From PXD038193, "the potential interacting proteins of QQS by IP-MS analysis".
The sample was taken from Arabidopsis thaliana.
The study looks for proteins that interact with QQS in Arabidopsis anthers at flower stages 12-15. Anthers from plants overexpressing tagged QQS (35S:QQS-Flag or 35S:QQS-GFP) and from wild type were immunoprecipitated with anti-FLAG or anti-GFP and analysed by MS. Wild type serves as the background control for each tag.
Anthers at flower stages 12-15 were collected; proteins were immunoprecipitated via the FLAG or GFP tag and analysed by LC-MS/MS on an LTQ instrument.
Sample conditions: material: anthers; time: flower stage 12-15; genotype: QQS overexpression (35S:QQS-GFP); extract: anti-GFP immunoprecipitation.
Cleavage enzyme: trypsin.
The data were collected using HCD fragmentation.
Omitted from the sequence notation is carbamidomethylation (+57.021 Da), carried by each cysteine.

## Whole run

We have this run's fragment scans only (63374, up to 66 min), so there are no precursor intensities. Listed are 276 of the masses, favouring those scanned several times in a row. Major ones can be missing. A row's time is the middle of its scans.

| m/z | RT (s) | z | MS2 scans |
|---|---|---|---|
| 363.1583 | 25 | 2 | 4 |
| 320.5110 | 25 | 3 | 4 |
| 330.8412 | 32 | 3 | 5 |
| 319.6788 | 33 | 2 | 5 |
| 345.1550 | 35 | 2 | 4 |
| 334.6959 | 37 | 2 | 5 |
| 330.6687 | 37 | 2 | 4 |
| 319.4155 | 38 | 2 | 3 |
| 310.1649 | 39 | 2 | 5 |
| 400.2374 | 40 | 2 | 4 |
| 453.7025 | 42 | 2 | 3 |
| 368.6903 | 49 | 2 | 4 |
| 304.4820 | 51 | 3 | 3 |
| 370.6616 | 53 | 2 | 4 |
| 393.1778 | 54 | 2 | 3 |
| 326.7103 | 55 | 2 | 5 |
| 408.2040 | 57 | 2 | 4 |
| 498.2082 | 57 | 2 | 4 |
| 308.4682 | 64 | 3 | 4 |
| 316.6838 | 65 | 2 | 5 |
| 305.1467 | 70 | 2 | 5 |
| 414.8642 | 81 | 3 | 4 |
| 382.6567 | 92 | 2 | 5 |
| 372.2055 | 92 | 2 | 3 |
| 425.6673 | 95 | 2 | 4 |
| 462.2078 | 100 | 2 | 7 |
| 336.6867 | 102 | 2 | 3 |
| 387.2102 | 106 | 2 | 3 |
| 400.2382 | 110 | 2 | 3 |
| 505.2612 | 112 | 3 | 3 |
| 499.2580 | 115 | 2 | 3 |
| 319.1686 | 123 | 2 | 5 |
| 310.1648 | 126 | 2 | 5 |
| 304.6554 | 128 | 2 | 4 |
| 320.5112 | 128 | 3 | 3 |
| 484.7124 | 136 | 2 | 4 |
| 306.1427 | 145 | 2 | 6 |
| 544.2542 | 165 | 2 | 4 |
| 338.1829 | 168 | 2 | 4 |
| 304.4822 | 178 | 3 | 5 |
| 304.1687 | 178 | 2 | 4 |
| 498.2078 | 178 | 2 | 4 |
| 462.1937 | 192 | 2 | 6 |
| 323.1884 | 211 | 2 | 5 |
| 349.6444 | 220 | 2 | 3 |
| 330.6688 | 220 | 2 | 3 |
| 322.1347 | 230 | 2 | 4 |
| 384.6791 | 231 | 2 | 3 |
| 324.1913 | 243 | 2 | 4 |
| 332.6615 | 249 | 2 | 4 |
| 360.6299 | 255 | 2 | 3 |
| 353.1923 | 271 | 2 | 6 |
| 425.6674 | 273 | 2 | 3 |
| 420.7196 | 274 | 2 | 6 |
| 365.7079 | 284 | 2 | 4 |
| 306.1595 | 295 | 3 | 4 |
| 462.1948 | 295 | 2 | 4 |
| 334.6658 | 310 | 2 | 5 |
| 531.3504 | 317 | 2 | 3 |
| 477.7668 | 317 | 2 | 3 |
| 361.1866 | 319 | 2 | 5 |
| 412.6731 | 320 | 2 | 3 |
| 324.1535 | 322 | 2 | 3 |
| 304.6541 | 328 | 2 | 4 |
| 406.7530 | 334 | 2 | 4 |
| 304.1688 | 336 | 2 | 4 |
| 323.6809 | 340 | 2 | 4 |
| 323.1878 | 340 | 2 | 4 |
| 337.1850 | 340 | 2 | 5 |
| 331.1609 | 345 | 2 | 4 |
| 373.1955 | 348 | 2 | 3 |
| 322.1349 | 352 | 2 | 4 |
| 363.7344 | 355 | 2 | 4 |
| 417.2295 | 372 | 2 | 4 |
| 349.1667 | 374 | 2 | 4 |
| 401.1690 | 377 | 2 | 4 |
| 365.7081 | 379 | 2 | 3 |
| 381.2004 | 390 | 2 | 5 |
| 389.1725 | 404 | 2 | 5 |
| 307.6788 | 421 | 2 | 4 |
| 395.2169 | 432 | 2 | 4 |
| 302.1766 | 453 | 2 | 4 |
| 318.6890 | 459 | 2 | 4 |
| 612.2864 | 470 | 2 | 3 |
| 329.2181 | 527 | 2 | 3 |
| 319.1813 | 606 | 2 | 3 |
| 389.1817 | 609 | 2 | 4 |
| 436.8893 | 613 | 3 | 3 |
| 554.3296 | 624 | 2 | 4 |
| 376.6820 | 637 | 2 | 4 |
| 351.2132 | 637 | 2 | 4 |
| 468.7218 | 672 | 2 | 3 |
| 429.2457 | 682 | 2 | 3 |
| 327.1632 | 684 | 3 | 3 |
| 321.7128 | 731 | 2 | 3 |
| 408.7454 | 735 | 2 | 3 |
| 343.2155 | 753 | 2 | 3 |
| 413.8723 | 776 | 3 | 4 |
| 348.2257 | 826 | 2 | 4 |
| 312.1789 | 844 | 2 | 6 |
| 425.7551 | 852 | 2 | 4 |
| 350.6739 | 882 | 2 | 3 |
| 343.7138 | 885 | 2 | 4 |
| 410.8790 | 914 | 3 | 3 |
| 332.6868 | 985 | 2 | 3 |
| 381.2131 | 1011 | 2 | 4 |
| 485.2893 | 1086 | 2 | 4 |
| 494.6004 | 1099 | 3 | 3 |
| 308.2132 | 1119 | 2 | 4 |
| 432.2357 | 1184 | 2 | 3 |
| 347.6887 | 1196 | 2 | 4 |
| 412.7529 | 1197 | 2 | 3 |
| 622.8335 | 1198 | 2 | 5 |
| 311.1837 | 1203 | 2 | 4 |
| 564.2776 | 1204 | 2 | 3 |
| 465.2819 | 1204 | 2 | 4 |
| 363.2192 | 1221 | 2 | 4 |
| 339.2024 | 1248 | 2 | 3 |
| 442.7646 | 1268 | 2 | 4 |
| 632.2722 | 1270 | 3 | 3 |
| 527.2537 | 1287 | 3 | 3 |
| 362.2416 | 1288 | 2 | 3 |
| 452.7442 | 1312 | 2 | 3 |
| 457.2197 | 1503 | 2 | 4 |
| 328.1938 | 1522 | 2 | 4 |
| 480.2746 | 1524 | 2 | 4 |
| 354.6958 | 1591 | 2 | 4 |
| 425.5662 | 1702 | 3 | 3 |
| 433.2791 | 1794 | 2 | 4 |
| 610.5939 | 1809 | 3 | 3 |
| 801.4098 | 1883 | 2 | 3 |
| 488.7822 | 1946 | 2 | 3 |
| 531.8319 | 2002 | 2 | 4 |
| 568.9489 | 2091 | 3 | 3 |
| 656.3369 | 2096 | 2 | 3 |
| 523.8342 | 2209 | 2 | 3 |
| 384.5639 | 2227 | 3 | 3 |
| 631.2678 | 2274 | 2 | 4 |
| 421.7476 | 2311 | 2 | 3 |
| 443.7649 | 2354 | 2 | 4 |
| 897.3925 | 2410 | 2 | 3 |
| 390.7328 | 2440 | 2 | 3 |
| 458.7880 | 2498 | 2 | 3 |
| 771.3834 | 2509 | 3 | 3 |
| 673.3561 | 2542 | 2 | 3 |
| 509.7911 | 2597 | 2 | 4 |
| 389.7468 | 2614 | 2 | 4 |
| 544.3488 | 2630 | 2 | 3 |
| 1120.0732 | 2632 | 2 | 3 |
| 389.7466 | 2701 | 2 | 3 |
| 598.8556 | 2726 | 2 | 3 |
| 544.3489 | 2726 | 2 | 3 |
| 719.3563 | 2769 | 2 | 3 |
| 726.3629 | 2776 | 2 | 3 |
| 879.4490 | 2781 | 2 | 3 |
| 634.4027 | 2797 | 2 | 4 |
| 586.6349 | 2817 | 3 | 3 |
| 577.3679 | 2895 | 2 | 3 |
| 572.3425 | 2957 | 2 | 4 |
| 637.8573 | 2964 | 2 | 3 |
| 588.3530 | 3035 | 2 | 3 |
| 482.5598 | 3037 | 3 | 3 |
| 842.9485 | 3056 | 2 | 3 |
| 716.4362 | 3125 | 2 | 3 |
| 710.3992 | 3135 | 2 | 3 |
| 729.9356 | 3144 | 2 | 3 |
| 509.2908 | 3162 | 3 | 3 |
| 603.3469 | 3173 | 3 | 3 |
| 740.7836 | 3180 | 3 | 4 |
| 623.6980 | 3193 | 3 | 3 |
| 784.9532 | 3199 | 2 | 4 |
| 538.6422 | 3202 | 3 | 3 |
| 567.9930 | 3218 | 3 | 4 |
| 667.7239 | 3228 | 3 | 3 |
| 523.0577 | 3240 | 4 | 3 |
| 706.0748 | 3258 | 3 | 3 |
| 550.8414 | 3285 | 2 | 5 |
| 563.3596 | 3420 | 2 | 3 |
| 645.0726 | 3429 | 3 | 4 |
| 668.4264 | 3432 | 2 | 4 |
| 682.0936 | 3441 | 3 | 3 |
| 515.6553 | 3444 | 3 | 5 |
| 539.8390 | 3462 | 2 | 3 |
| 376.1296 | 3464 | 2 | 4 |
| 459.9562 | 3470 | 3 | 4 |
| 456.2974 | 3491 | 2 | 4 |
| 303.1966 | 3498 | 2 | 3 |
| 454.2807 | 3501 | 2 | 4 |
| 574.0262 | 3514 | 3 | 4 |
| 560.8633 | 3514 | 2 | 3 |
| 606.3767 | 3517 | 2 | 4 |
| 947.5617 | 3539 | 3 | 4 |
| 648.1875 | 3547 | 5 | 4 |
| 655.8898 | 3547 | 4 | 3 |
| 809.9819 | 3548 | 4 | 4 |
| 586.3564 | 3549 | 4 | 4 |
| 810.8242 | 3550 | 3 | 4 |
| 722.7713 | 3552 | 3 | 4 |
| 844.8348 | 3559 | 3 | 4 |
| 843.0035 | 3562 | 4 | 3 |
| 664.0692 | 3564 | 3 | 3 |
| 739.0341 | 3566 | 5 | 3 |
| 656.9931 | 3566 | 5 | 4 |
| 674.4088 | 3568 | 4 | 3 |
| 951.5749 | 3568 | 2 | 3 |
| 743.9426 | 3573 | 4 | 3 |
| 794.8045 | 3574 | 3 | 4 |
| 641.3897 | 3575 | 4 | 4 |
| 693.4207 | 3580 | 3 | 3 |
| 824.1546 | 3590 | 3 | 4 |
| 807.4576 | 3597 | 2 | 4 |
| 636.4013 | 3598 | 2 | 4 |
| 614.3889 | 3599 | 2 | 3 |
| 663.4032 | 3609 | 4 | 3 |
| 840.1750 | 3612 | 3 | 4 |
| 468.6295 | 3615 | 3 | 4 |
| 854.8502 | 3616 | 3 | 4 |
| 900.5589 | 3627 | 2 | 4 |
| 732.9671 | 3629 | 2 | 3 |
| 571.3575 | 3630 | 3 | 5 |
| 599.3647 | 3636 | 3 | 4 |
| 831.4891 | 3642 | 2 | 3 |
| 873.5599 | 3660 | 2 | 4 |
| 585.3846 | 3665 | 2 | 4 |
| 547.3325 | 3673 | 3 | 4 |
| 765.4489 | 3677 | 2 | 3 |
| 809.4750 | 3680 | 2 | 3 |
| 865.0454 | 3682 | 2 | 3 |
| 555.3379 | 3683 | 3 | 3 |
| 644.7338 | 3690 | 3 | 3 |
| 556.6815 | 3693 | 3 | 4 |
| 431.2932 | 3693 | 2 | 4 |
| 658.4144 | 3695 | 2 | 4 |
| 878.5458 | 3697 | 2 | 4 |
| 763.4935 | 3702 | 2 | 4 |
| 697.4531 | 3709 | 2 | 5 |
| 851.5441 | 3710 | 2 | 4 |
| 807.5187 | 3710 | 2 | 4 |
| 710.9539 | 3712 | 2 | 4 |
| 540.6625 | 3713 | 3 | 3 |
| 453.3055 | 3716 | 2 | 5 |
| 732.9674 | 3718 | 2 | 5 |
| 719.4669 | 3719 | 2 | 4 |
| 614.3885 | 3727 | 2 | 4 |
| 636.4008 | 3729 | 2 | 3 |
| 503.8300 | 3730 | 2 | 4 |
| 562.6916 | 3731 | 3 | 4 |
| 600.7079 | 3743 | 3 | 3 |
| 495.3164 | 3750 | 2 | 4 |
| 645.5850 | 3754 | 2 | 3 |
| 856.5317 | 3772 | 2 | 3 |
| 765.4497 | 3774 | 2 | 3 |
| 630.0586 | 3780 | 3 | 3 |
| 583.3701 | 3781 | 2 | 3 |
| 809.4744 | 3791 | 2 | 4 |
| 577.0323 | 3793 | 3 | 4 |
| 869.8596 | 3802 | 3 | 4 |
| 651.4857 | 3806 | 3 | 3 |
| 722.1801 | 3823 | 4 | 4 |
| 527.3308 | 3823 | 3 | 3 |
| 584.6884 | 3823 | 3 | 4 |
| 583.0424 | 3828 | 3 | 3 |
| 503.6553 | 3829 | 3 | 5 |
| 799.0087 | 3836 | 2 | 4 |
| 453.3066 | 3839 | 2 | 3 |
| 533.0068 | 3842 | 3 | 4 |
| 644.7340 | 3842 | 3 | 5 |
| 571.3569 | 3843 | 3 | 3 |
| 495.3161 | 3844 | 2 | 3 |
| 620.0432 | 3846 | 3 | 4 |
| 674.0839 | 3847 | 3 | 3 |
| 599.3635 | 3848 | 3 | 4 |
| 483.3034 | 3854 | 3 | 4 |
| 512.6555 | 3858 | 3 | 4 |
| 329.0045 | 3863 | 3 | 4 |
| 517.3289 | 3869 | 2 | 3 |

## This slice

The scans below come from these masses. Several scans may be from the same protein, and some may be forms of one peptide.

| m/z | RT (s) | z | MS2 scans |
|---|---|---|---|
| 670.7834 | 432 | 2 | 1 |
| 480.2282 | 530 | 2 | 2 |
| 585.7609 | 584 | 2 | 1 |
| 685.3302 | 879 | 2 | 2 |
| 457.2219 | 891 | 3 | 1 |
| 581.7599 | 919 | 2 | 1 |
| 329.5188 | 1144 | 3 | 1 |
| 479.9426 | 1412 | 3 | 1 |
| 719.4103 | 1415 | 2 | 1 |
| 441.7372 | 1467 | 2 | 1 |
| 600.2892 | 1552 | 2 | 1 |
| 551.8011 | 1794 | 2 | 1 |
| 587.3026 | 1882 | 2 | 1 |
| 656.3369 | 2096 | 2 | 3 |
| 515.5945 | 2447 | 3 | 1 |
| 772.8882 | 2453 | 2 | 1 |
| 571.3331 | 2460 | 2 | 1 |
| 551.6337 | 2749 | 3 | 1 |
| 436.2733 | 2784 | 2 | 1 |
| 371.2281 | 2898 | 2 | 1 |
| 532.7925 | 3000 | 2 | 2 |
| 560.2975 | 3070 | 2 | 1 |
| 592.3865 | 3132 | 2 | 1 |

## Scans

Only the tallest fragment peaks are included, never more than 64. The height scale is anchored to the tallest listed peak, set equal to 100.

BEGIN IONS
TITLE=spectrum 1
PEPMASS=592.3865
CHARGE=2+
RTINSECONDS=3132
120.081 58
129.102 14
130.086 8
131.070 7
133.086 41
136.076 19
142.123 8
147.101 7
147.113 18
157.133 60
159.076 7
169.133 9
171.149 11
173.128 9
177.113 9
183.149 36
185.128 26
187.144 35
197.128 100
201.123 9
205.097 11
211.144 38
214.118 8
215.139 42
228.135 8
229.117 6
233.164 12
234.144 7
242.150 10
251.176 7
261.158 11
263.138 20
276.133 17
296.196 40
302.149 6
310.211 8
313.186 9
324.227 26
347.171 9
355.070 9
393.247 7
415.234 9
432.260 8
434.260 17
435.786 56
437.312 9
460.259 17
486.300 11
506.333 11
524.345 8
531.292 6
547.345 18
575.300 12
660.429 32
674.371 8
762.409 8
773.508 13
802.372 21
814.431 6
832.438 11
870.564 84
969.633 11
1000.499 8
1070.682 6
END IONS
Annotated peaks:
| m/z | ion |
|---|---|
| 197.128 | b2-H2O |
| 870.564 | y8 |
| 435.786 | y8++ |
| 215.139 | b2 |
| 296.196 | b3-H2O |
| 211.144 | internal PI |
| 183.149 | internal PI-CO |
| 187.144 | a2 |
| 660.429 | y6 |
| 324.227 | internal PII |
| 547.345 | y5 |
| 147.113 | y1 |
| 434.260 | y4 |
| 129.102 | y1-H2O |
| 773.508 | y7 |
| 506.333 | b5-H2O |
| 969.633 | y9 |
| 437.312 | internal PIII |
| 201.123 | internal TV |
| 173.128 | internal TV-CO |
| 310.211 | internal VPI |
| 130.086 | y1-NH3 |
| 524.345 | b5 |
| 393.247 | b4-H2O |
| 234.144 | y2 |
| 1070.682 | y10 |
Top candidate: ITVPIIISLSK
ID confidence: very strong

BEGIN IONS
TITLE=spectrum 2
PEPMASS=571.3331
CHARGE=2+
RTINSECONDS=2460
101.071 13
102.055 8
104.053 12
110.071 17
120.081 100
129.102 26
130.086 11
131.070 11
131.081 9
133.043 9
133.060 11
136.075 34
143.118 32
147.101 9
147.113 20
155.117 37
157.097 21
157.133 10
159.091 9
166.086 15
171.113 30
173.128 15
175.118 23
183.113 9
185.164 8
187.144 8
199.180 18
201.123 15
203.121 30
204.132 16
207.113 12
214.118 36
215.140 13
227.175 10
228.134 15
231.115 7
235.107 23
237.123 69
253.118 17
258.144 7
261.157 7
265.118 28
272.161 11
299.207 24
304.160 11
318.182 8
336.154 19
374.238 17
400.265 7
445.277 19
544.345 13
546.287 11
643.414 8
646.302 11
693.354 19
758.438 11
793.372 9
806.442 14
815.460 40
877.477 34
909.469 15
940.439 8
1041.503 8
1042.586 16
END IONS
Annotated peaks:
| m/z | ion |
|---|---|
| 815.460 | y9 |
| 214.118 | b3 |
| 129.102 | a2 |
| 299.207 | y3-H2O |
| 157.097 | b2 |
| 147.113 | y1 |
| 445.277 | y5 |
| 374.238 | y4 |
| 1042.586 | y12 |
| 204.132 | y2 |
| 228.134 | internal GGL |
| 544.345 | y6 |
| 130.086 | y1-NH3 |
| 758.438 | y8 |
| 643.414 | y7 |
Top candidate: VGGLGDVVAGLGK
ID confidence: very strong

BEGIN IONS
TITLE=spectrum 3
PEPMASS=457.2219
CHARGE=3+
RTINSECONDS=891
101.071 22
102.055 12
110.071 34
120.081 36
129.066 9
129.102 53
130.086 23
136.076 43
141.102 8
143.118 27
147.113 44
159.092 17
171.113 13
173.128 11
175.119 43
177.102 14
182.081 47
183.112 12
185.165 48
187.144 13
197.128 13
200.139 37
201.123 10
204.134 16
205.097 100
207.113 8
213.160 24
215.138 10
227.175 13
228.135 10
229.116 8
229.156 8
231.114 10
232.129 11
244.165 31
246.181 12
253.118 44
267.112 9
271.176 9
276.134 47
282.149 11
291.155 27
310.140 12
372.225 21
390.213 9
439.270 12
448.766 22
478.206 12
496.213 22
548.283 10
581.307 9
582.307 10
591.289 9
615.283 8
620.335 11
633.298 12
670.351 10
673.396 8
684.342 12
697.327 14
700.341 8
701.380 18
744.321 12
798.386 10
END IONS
Annotated peaks:
| m/z | ion |
|---|---|
| 205.097 | b4++ |
| 129.102 | y1-H2O |
| 147.113 | y1 |
| 110.071 | immonium H |
| 130.086 | y1-NH3 |
| 101.071 | immonium Q |
| 496.213 | b5 |
| 159.092 | immonium W |
| 204.134 | y2 |
| 478.206 | b5-H2O |
| 633.298 | y5 |
| 102.055 | immonium E |
| 390.213 | y3 |
| 591.289 | b6-H2O |
| 615.283 | y5-H2O |
Top candidate: AAHESIQENWGK
ID confidence: very strong

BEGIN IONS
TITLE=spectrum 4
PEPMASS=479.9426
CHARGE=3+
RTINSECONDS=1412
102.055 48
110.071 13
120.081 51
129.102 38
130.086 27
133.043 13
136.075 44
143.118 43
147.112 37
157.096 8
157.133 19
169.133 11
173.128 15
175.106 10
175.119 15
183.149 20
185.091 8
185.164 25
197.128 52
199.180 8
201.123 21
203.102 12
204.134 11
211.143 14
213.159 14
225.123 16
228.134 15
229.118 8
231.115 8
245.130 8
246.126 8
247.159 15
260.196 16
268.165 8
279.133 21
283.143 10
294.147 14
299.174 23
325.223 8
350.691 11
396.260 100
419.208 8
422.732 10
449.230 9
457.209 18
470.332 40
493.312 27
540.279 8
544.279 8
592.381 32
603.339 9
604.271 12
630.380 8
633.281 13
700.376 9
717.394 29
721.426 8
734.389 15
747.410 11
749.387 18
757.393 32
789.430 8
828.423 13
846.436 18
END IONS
Annotated peaks:
| m/z | ion |
|---|---|
| 396.260 | b4 |
| 102.055 | immonium E |
| 470.332 | y4 |
| 129.102 | y1-H2O |
| 147.112 | y1 |
| 592.381 | b6 |
| 717.394 | y6 |
| 130.086 | y1-NH3 |
| 493.312 | b5 |
| 846.436 | y7 |
| 260.196 | y2 |
| 247.159 | b5++ |
| 133.043 | immonium C(cam) |
| 828.423 | y7-H2O |
| 350.691 | y6-NH3++ |
| 325.223 | b3 |
| 721.426 | b7 |
| 268.165 | internal PVA |
Top candidate: KPVAPVESCPILK
ID confidence: very strong

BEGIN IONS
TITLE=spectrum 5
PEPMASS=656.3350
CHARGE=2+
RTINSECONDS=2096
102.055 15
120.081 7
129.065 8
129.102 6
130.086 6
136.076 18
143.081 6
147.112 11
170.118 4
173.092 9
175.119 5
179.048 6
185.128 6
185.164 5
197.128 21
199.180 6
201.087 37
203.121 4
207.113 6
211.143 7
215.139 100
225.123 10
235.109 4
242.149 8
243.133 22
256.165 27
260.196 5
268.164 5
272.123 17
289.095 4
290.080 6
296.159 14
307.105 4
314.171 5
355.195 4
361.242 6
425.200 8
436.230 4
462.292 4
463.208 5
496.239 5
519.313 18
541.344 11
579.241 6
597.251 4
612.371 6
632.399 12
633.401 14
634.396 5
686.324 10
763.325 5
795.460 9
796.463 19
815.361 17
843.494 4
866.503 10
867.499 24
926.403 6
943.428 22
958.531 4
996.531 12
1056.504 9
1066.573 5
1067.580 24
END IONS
Annotated peaks:
| m/z | ion |
|---|---|
| 256.165 | b3 |
| 943.428 | y8 |
| 136.076 | immonium Y |
| 815.361 | y7 |
| 102.055 | immonium E |
| 686.324 | y6 |
| 1056.504 | y9 |
| 120.081 | immonium F |
| 143.081 | b2 |
| 926.403 | y8-NH3 |
| 175.119 | y1 |
| 463.208 | y8-H2O++ |
| 436.230 | y4 |
Top candidate: AALLQESYGGFR
ID confidence: very strong

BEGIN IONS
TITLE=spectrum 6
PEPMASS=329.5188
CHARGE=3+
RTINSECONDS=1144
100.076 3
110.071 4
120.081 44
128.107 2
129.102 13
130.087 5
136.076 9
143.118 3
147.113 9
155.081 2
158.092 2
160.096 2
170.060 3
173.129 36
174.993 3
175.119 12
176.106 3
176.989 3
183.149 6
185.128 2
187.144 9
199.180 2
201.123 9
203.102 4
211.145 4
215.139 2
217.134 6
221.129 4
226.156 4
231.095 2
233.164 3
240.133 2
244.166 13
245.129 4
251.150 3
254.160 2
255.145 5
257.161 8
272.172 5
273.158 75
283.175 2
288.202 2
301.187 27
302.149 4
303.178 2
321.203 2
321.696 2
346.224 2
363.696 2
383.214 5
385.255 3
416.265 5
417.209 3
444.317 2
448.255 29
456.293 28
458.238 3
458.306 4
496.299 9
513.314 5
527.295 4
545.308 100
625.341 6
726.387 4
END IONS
Annotated peaks:
| m/z | ion |
|---|---|
| 120.081 | immonium F |
| 175.119 | y1 |
| 496.299 | y4 |
| 625.341 | y5 |
| 383.214 | y3 |
| 110.071 | immonium H |
| 726.387 | y6 |
| 233.164 | a2 |
| 363.696 | y6++ |
| 158.092 | y1-NH3 |
Top candidate: IFTELAHR
ID confidence: very strong

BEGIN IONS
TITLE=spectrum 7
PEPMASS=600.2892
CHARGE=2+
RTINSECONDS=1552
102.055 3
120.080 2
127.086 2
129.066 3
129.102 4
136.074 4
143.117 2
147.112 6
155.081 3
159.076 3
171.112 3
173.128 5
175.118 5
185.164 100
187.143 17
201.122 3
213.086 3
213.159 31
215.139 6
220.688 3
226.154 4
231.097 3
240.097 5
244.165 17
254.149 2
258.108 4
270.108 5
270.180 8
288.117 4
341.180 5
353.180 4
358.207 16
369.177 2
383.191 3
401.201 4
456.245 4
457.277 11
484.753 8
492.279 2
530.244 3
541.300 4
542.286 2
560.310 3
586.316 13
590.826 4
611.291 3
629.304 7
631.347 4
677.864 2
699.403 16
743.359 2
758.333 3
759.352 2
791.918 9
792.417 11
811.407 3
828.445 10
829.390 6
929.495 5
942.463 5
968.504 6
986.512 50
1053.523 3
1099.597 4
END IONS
Annotated peaks:
| m/z | ion |
|---|---|
| 629.304 | y5 |
| 829.390 | y7 |
| 175.118 | y1 |
| 942.463 | y8 |
| 240.097 | b2-H2O |
| 353.180 | b3-H2O |
| 136.074 | immonium Y |
| 258.108 | b2 |
| 758.333 | y6 |
| 102.055 | a1 |
| 611.291 | y5-H2O |
| 120.080 | immonium F |
Top candidate: EQLAESYGFR
ID confidence: strong
Likely interfering peptide: VLGTEIEVNPK (2+, m/z 599.84): y1 147.112, b2 213.159, y2 244.165, b3 270.180, y3 358.207, y4 457.277, y5 586.316, y6 699.403, y7 828.445, y8 929.495, y9 986.512, y10 1099.597

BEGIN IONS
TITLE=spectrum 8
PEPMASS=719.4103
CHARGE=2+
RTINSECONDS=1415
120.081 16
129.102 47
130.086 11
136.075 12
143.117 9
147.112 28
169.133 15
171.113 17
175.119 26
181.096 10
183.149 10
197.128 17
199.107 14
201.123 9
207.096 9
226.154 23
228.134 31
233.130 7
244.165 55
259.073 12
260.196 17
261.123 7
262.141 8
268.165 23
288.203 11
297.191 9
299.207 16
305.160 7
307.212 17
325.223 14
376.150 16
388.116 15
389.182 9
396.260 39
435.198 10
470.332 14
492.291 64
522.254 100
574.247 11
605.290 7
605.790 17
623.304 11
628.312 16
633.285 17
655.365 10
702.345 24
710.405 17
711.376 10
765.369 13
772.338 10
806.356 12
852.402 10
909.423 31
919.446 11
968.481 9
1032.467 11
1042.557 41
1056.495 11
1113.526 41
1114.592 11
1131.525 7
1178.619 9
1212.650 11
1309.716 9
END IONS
Same neutral mass as scan 4, in a different charge state and at about the same time. Shared peaks include that scan's b3, b4, y1, y2 and y4.
Annotated peaks:
| m/z | ion |
|---|---|
| 129.102 | y1-H2O |
| 1042.557 | y9 |
| 396.260 | b4 |
| 147.112 | y1 |
| 226.154 | b2 |
| 268.165 | internal PVA |
| 260.196 | y2 |
| 710.405 | p-H2O++ |
| 307.212 | b3-H2O |
| 325.223 | b3 |
| 470.332 | y4 |
| 130.086 | y1-NH3 |
| 655.365 | y12++ |
| 968.481 | b9 |
| 1178.619 | b11 |
| 1309.716 | y12 |
Top candidate: KPVAPVESCPILK
ID confidence: very strong

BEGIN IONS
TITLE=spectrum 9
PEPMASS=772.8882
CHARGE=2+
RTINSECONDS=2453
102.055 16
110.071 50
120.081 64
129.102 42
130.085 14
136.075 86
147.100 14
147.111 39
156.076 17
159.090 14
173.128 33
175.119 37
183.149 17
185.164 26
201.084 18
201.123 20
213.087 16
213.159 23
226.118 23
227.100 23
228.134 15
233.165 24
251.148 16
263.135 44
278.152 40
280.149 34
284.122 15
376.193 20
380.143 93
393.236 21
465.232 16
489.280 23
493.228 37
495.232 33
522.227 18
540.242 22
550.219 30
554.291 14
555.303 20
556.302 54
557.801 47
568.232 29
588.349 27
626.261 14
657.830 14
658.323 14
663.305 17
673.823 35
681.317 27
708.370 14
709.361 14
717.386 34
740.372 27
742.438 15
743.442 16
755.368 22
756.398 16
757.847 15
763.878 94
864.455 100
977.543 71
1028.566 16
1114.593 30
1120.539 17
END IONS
Annotated peaks:
| m/z | ion |
|---|---|
| 864.455 | y7 |
| 763.878 | p-H2O++ |
| 977.543 | y8 |
| 120.081 | immonium F |
| 110.071 | immonium H |
| 557.801 | y9++ |
| 175.119 | y1 |
| 717.386 | y6 |
| 1114.593 | y9 |
| 550.219 | b5-H2O |
| 568.232 | b5 |
| 681.317 | b6 |
| 588.349 | y5 |
| 185.164 | internal VI-CO |
| 489.280 | y4 |
| 213.159 | internal VI |
| 540.242 | a5 |
| 376.193 | y3 |
| 663.305 | b6-H2O |
| 102.055 | a1 |
| 251.148 | internal HL |
| 213.087 | b2-H2O |
| 228.134 | internal IN |
| 284.122 | b3-H2O |
| 708.370 | y12++ |
Top candidate: ETAEHLFEVINSR
ID confidence: very strong

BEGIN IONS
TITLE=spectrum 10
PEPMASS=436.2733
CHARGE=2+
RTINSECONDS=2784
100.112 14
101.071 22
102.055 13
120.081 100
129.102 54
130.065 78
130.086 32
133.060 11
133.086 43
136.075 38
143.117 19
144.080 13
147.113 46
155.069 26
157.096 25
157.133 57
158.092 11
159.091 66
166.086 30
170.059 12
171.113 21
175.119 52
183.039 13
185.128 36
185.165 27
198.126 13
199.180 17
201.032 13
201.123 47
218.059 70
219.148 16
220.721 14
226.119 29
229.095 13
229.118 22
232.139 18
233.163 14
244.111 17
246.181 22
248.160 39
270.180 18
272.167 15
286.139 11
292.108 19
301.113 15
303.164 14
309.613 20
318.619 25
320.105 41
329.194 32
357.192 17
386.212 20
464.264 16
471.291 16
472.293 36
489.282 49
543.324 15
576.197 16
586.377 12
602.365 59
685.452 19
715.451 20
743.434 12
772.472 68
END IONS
Annotated peaks:
| m/z | ion |
|---|---|
| 772.472 | y7 |
| 159.091 | immonium W |
| 602.365 | y5 |
| 129.102 | a2 |
| 489.282 | y4 |
| 147.113 | y1 |
| 130.086 | y1-NH3 |
| 157.096 | b2 |
| 246.181 | y2 |
| 715.451 | y6 |
| 270.180 | b3 |
| 357.192 | internal LGW |
Top candidate: VGILGWVK
ID confidence: very strong

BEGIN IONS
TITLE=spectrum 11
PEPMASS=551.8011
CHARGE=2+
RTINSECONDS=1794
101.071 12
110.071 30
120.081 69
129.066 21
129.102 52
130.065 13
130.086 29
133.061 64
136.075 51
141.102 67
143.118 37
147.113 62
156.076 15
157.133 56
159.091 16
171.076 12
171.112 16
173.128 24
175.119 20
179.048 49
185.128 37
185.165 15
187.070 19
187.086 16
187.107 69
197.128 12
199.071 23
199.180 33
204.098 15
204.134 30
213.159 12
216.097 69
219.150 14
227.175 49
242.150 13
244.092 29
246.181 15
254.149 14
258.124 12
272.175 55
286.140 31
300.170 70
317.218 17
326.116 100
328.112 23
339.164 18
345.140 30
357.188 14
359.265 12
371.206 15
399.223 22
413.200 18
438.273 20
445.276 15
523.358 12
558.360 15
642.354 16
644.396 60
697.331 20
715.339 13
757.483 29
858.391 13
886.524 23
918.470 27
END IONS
Annotated peaks:
| m/z | ion |
|---|---|
| 187.107 | y2-NH3 |
| 147.113 | y1 |
| 157.133 | a2 |
| 129.102 | y1-H2O |
| 185.128 | b2 |
| 204.134 | y2 |
| 130.086 | y1-NH3 |
| 918.470 | y8 |
| 317.218 | y3 |
| 558.360 | y5 |
| 445.276 | y4 |
| 101.071 | immonium Q |
Top candidate: LADNMIQLGK
ID confidence: very strong

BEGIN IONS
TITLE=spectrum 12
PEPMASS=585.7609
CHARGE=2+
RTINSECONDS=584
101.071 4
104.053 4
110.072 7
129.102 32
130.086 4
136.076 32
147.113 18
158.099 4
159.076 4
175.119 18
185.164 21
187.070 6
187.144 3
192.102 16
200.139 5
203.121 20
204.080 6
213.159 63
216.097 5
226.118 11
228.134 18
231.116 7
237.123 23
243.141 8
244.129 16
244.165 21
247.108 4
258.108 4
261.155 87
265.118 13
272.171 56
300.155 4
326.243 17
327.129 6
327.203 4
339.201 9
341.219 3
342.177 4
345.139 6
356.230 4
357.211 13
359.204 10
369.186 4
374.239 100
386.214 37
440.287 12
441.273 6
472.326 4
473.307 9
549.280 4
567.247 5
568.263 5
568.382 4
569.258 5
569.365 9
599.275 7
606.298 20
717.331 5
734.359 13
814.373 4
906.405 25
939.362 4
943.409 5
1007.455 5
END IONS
Annotated peaks:
| m/z | ion |
|---|---|
| 386.214 | y4 |
| 136.076 | immonium Y |
| 906.405 | y9 |
| 237.123 | a2 |
| 606.298 | y6 |
| 175.119 | y1 |
| 734.359 | y7 |
| 265.118 | b2 |
| 1007.455 | y10 |
| 717.331 | y7-NH3 |
| 369.186 | y4-NH3 |
| 549.280 | y5 |
| 101.071 | immonium Q |
| 247.108 | b2-H2O |
Top candidate: YTGDQGYPGGR
ID confidence: very strong

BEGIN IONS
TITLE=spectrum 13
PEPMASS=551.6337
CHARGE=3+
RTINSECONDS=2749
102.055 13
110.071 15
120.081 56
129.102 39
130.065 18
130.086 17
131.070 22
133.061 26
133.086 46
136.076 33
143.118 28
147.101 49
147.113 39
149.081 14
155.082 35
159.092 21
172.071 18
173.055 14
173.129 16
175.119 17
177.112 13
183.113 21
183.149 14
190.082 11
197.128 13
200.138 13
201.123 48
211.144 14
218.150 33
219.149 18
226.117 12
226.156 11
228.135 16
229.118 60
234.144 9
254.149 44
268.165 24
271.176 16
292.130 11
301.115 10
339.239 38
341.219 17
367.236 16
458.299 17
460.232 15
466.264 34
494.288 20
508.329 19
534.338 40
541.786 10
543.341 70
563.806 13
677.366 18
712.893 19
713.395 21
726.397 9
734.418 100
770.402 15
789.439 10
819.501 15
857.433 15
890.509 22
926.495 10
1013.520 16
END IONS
Annotated peaks:
| m/z | ion |
|---|---|
| 229.118 | b2 |
| 201.123 | a2 |
| 147.113 | y1 |
| 129.102 | y1-H2O |
| 218.150 | y2 |
| 713.395 | y14++ isotope |
| 712.893 | y14++ |
| 677.366 | y13++ |
| 130.086 | y1-NH3 |
| 341.219 | internal GGIL |
| 228.135 | internal GGI |
| 1013.520 | y9 |
| 110.071 | immonium H |
| 770.402 | y15++ |
| 200.138 | y2-H2O |
| 102.055 | immonium E |
| 563.806 | y10++ |
| 301.115 | internal DAGG |
| 926.495 | y8 |
| 789.439 | y7 |
Top candidate: LDAGGILSHSIELEAK
ID confidence: very strong

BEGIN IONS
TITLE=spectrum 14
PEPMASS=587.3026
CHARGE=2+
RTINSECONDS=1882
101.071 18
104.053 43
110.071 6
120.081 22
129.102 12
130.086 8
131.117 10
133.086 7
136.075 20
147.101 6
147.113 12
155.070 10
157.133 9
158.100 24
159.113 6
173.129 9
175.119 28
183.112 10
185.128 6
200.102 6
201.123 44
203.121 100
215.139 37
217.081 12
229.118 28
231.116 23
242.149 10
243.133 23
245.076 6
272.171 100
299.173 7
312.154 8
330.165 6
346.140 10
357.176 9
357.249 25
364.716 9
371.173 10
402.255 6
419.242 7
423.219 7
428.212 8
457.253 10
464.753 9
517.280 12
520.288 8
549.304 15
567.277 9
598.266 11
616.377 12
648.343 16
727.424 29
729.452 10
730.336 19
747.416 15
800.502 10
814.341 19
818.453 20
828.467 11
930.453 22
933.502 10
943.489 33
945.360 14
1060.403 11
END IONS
Annotated peaks:
| m/z | ion |
|---|---|
| 203.121 | a2 |
| 104.053 | immonium M |
| 943.489 | y8 |
| 727.424 | y6 |
| 357.249 | y3 |
| 231.116 | b2 |
| 147.113 | y1 |
| 129.102 | y1-H2O |
| 517.280 | y4 |
| 828.467 | y7 |
| 371.173 | internal PLC |
| 346.140 | b3 |
| 130.086 | y1-NH3 |
Top candidate: MVDTPLCPLK
ID confidence: very strong

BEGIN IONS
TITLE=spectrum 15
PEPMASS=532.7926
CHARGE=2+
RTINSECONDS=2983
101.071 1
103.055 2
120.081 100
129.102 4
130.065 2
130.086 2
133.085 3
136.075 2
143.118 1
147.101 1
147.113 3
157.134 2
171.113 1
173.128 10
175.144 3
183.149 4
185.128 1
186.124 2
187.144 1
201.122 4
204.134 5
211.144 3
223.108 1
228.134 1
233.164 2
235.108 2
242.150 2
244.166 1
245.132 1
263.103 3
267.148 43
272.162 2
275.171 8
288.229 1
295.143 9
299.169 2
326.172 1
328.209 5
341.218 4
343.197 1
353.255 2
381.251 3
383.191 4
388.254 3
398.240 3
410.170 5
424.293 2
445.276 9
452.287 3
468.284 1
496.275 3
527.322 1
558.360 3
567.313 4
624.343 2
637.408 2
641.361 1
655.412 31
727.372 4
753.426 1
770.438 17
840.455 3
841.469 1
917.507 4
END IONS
Annotated peaks:
| m/z | ion |
|---|---|
| 120.081 | immonium F |
| 267.148 | a2 |
| 655.412 | y7 |
| 770.438 | y8 |
| 445.276 | y5 |
| 295.143 | b2 |
| 275.171 | y3 |
| 204.134 | y2 |
| 410.170 | b3 |
| 328.209 | y7++ |
| 183.149 | internal PL-CO |
| 917.507 | y9 |
| 383.191 | internal DPLG |
| 129.102 | y1-H2O |
| 558.360 | y6 |
| 452.287 | internal PLGLA |
| 381.251 | internal PLGL |
| 147.113 | y1 |
| 211.144 | internal PL |
| 388.254 | y4 |
| 263.103 | internal FD |
| 157.134 | internal LA-CO |
| 130.086 | y1-NH3 |
| 186.124 | y2-H2O |
| 299.169 | internal GLAG |
| 242.150 | internal GLA |
| 235.108 | internal FD-CO |
| 185.128 | internal LA |
| 171.113 | internal LG |
| 326.172 | internal DPL |
| 143.118 | internal LG-CO |
Top candidate: FFDPLGLAGK
ID confidence: very strong

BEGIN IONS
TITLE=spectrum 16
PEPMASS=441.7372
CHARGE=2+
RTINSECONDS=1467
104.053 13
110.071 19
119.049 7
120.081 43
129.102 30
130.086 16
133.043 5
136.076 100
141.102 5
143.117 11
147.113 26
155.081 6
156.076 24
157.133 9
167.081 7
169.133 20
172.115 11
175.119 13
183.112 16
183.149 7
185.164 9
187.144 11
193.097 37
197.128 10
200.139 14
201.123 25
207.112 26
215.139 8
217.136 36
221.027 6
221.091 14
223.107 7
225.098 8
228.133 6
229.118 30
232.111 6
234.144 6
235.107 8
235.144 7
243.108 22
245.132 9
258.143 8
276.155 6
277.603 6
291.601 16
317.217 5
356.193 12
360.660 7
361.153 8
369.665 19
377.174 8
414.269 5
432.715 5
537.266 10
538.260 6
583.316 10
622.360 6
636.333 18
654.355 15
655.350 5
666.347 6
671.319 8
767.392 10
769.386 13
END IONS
Compared with scan 13, this peptide measures about 770.42 Da lighter. The peaks in common include scan 13's b2. Moved by the same mass: scan 13's y8 to 156.076 (y1 here), y9 to 243.108 (y2 here).
Annotated peaks:
| m/z | ion |
|---|---|
| 229.118 | b2 |
| 201.123 | a2 |
| 156.076 | y1 |
| 243.108 | y2 |
| 110.071 | immonium H |
| 654.355 | y7 |
| 769.386 | y8 |
| 356.193 | y3 |
| 583.316 | y6 |
| 225.098 | y2-H2O |
| 235.144 | y4++ |
| 622.360 | b7-H2O |
| 228.133 | internal GGI |
Top candidate: LDAGGILSH
ID confidence: very strong

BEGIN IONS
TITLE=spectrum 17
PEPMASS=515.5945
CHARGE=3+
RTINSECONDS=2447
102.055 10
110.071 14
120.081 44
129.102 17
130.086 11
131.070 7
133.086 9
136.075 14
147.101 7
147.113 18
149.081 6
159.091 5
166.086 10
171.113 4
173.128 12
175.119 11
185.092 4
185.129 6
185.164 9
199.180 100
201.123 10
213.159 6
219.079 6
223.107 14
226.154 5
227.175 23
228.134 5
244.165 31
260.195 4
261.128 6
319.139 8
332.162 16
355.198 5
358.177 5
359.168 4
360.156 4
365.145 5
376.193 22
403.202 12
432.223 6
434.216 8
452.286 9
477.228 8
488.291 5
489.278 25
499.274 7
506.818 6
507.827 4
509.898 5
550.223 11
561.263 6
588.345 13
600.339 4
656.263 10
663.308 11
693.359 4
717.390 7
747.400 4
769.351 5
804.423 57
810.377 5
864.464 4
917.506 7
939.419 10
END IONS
Same neutral mass as scan 9, at another charge and at about the same time. Recurring here: scan 9's y1, y3, y4, y5, y6 and y7.
Annotated peaks:
| m/z | ion |
|---|---|
| 120.081 | immonium F |
| 489.278 | y4 |
| 376.193 | y3 |
| 332.162 | b6-H2O++ |
| 110.071 | immonium H |
| 588.345 | y5 |
| 175.119 | y1 |
| 550.223 | b5-H2O |
| 663.308 | b6-H2O |
| 102.055 | a1 |
| 939.419 | b8-H2O |
| 717.390 | y6 |
| 810.377 | b7-H2O |
| 359.168 | y3-NH3 |
| 864.464 | y7 |
Top candidate: ETAEHLFEVINSR
ID confidence: very strong

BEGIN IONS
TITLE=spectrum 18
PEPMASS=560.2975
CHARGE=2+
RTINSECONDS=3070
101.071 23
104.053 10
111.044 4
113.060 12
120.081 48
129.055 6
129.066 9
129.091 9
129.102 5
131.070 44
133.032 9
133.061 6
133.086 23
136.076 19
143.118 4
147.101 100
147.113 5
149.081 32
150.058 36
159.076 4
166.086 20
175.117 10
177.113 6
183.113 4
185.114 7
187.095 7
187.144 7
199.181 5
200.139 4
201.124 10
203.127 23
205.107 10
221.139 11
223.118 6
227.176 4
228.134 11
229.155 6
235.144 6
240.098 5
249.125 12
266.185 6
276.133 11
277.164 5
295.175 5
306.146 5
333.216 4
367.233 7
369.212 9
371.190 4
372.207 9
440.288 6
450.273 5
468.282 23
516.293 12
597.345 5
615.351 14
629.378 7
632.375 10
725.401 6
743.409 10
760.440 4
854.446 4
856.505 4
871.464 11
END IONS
Annotated peaks:
| m/z | ion |
|---|---|
| 120.081 | immonium F |
| 150.058 | y1 |
| 101.071 | immonium Q |
| 468.282 | b5 |
| 615.351 | b6 |
| 249.125 | y2 |
| 871.464 | b8 |
| 743.409 | b7 |
| 104.053 | immonium M |
| 369.212 | b4 |
| 367.233 | internal PLGV |
| 440.288 | a5 |
| 725.401 | b7-H2O |
| 450.273 | b5-H2O |
| 597.345 | b6-H2O |
| 854.446 | b8-NH3 |
Top candidate: TPLGVFQQVM
ID confidence: very strong

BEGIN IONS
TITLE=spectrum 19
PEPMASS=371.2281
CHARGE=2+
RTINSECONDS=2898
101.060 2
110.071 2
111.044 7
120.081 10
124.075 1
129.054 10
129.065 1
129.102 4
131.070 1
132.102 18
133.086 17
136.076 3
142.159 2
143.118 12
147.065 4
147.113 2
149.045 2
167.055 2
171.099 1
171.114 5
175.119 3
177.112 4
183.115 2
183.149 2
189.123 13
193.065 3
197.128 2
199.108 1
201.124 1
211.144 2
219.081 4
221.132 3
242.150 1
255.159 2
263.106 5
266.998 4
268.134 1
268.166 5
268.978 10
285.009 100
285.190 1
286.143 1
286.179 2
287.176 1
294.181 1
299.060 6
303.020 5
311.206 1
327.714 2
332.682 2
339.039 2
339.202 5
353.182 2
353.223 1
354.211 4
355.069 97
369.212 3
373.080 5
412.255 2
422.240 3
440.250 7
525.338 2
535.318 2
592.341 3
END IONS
Annotated peaks:
| m/z | ion |
|---|---|
| 132.102 | y1 |
| 189.123 | y2 |
| 440.250 | b5 |
| 171.114 | a2 |
| 592.341 | b7-H2O |
| 422.240 | b5-H2O |
| 369.212 | b4 |
| 412.255 | a5 |
| 535.318 | b6-H2O |
| 199.108 | b2 |
| 294.181 | b3-H2O |
Top candidate: TPLGALGL
ID confidence: strong

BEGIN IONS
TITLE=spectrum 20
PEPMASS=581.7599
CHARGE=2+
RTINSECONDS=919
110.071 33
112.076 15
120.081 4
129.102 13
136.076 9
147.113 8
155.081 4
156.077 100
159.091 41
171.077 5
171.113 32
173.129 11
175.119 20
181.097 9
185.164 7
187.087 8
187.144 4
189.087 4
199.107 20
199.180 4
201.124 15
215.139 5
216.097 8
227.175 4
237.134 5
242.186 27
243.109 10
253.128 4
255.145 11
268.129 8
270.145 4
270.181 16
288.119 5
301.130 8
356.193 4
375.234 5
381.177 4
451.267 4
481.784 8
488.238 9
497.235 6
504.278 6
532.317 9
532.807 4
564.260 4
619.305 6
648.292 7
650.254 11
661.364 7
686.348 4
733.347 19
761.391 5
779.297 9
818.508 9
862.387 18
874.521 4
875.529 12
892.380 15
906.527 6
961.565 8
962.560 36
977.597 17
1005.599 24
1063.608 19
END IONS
Annotated peaks:
| m/z | ion |
|---|---|
| 159.091 | immonium W |
| 175.119 | y1 |
| 733.347 | y6 |
| 862.387 | y7 |
| 301.130 | b3 |
| 619.305 | y5 |
| 504.278 | y4 |
| 375.234 | y3 |
Top candidate: GGWENDETVR
ID confidence: very strong

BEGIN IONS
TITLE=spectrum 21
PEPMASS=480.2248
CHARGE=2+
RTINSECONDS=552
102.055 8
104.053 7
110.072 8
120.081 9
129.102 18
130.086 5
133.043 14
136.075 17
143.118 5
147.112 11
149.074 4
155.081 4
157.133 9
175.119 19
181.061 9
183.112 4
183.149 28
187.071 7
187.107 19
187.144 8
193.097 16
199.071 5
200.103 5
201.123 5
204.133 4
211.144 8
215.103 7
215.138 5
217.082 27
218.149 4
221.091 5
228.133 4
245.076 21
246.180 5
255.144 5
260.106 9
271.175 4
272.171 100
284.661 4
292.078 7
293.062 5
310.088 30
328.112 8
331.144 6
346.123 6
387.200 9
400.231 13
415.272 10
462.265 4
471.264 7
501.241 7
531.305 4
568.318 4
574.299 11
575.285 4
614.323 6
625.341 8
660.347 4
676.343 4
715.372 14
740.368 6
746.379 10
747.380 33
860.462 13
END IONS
Annotated peaks:
| m/z | ion |
|---|---|
| 272.171 | y2 |
| 217.082 | a2 |
| 245.076 | b2 |
| 175.119 | y1 |
| 715.372 | y6 |
| 387.200 | y3 |
| 102.055 | immonium E |
| 328.112 | b3-H2O |
| 501.241 | y4 |
| 614.323 | y5 |
| 346.123 | b3 |
| 255.144 | y2-NH3 |
Top candidate: DETLNDPR
ID confidence: strong

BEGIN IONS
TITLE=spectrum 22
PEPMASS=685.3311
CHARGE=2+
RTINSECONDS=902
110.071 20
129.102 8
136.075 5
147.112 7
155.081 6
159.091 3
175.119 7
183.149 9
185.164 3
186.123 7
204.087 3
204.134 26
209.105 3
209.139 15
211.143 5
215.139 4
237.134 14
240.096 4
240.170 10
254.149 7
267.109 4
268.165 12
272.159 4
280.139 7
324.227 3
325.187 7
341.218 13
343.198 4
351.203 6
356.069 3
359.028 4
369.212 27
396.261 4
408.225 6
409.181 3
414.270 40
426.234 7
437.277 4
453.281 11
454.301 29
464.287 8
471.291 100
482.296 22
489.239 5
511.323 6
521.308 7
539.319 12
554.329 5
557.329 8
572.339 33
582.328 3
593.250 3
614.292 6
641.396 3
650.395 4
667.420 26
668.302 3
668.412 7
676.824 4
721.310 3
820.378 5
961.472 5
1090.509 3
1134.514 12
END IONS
Annotated peaks:
| m/z | ion |
|---|---|
| 204.134 | y2 |
| 110.071 | immonium H |
| 129.102 | y1-H2O |
| 280.139 | b3 |
| 186.123 | y2-H2O |
| 147.112 | y1 |
| 614.292 | y10++ |
| 961.472 | y8 |
| 1090.509 | y9 |
| 159.091 | immonium W |
| 409.181 | b4 |
Top candidate: AAHESIQENWGK
ID confidence: strong

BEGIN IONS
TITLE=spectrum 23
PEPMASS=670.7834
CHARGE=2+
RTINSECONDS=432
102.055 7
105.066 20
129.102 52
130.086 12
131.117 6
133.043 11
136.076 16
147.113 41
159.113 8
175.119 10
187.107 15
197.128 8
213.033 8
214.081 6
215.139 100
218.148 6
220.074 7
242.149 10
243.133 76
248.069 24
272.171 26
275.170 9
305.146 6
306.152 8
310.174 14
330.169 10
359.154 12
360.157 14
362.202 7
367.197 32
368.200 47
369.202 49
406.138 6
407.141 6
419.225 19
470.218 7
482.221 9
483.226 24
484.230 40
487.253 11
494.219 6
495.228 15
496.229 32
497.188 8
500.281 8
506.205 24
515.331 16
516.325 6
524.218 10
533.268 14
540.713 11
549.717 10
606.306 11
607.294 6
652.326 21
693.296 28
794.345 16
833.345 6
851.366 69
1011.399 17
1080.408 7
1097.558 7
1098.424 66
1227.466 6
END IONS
Annotated peaks:
| m/z | ion |
|---|---|
| 215.139 | a2 |
| 243.133 | b2 |
| 851.366 | y9 |
| 1098.424 | y11 |
| 129.102 | y1-H2O |
| 147.113 | y1 |
| 693.296 | y7 |
| 506.205 | y10++ |
| 248.069 | internal SC |
| 419.225 | y5 |
| 1011.399 | y10 |
| 794.345 | y8 |
| 533.268 | y6 |
| 130.086 | y1-NH3 |
| 540.713 | y11-H2O++ |
| 133.043 | immonium C(cam) |
| 330.169 | b3 |
| 549.717 | y11++ |
| 275.170 | y3 |
| 362.202 | y4 |
| 220.074 | internal SC-CO |
| 102.055 | immonium E |
| 1080.408 | y11-H2O |
| 833.345 | y9-H2O |
| 406.138 | internal SCGT |
| 218.148 | y2 |
| 1227.466 | y12 |
Top candidate: LESCGTCNGSGAK
ID confidence: very strong

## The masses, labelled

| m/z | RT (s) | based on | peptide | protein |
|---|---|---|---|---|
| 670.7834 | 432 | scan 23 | LESCGTCNGSGAK | Uncharacterized protein (A0A5S9Y0X2) |
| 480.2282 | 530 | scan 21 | DETLNDPR | GPDHC1 |
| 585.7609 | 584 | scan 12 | YTGDQGYPGGR | Chlorophyll a-b binding protein, chloroplastic (A0A654EA44) |
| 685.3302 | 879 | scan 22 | AAHESIQENWGK | FAD6 |
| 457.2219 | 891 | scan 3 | AAHESIQENWGK | FAD6 |
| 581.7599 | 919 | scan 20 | GGWENDETVR | NUDT16 |
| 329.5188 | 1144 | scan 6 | IFTELAHR | hypothetical protein (A0A7G2FMT4) |
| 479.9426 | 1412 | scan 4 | KPVAPVESCPILK | GPDHC1 |
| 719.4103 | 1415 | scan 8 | KPVAPVESCPILK | GPDHC1 |
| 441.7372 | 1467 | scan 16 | LDAGGILSH | Translocon-associated protein subunit beta (A0A178UED6) |
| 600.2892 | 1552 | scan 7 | EQLAESYGFR | FAD6 |
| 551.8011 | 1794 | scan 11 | LADNMIQLGK | hypothetical protein (A0A7G2FMT4) |
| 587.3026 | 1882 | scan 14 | MVDTPLCPLK | GPDHC1 |
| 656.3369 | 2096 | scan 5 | AALLQESYGGFR | GPDHC1 |
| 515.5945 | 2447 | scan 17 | ETAEHLFEVINSR | GPDHC1 |
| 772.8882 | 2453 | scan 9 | ETAEHLFEVINSR | GPDHC1 |
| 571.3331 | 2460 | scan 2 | VGGLGDVVAGLGK | SS4 |
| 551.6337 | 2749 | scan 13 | LDAGGILSHSIELEAK | Translocon-associated protein subunit beta (A0A178UED6) |
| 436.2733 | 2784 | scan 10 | VGILGWVK | FAD6 |
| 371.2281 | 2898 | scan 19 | TPLGALGL | Chlorophyll a-b binding protein, chloroplastic (A0A654EA44) |
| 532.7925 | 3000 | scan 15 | FFDPLGLAGK | Chlorophyll a-b binding protein, chloroplastic (A0A654EA44) |
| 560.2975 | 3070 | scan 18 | TPLGVFQQVM | Uncharacterized protein (A0A5S9Y0X2) |
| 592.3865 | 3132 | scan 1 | ITVPIIISLSK | GPDHC1 |

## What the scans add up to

- Scans 1, 4, 5, 8, 9, 14, 17 and 21: 6 peptides of Glycerol-3-phosphate dehydrogenase [NAD(+)] GPDHC1, cytosolic (GPDHC1, O22216). These scans cover residues 57-68, 86-98, 138-147, 186-196, 401-413 and 435-442 of its 462 residues.
- Scans 3, 7, 10 and 22: 3 peptides of Omega-6 fatty acid desaturase, chloroplastic (FAD6, P46312). These scans cover residues 86-95, 297-304 and 383-394 of its 448 residues.
- Scans 6 and 11: 2 peptides of hypothetical protein (AT9943_LOCUS23059, A0A7G2FMT4). These scans cover residues 49-58 and 81-88 of its 165 residues.
- Scans 12, 15 and 19: 3 peptides of Chlorophyll a-b binding protein, chloroplastic (AN1_LOCUS1714, A0A654EA44). These scans cover residues 188-208 and 251-258 of its 258 residues.
- Scans 13 and 16: 2 peptides of Translocon-associated protein subunit beta (AXX17_At5g13480, A0A178UED6). These scans cover residues 92-107 of its 195 residues.
- Scans 18 and 23: 2 peptides of Uncharacterized protein (C24_LOCUS20762, A0A5S9Y0X2). These scans cover residues 246-258 and 281-290 of its 466 residues.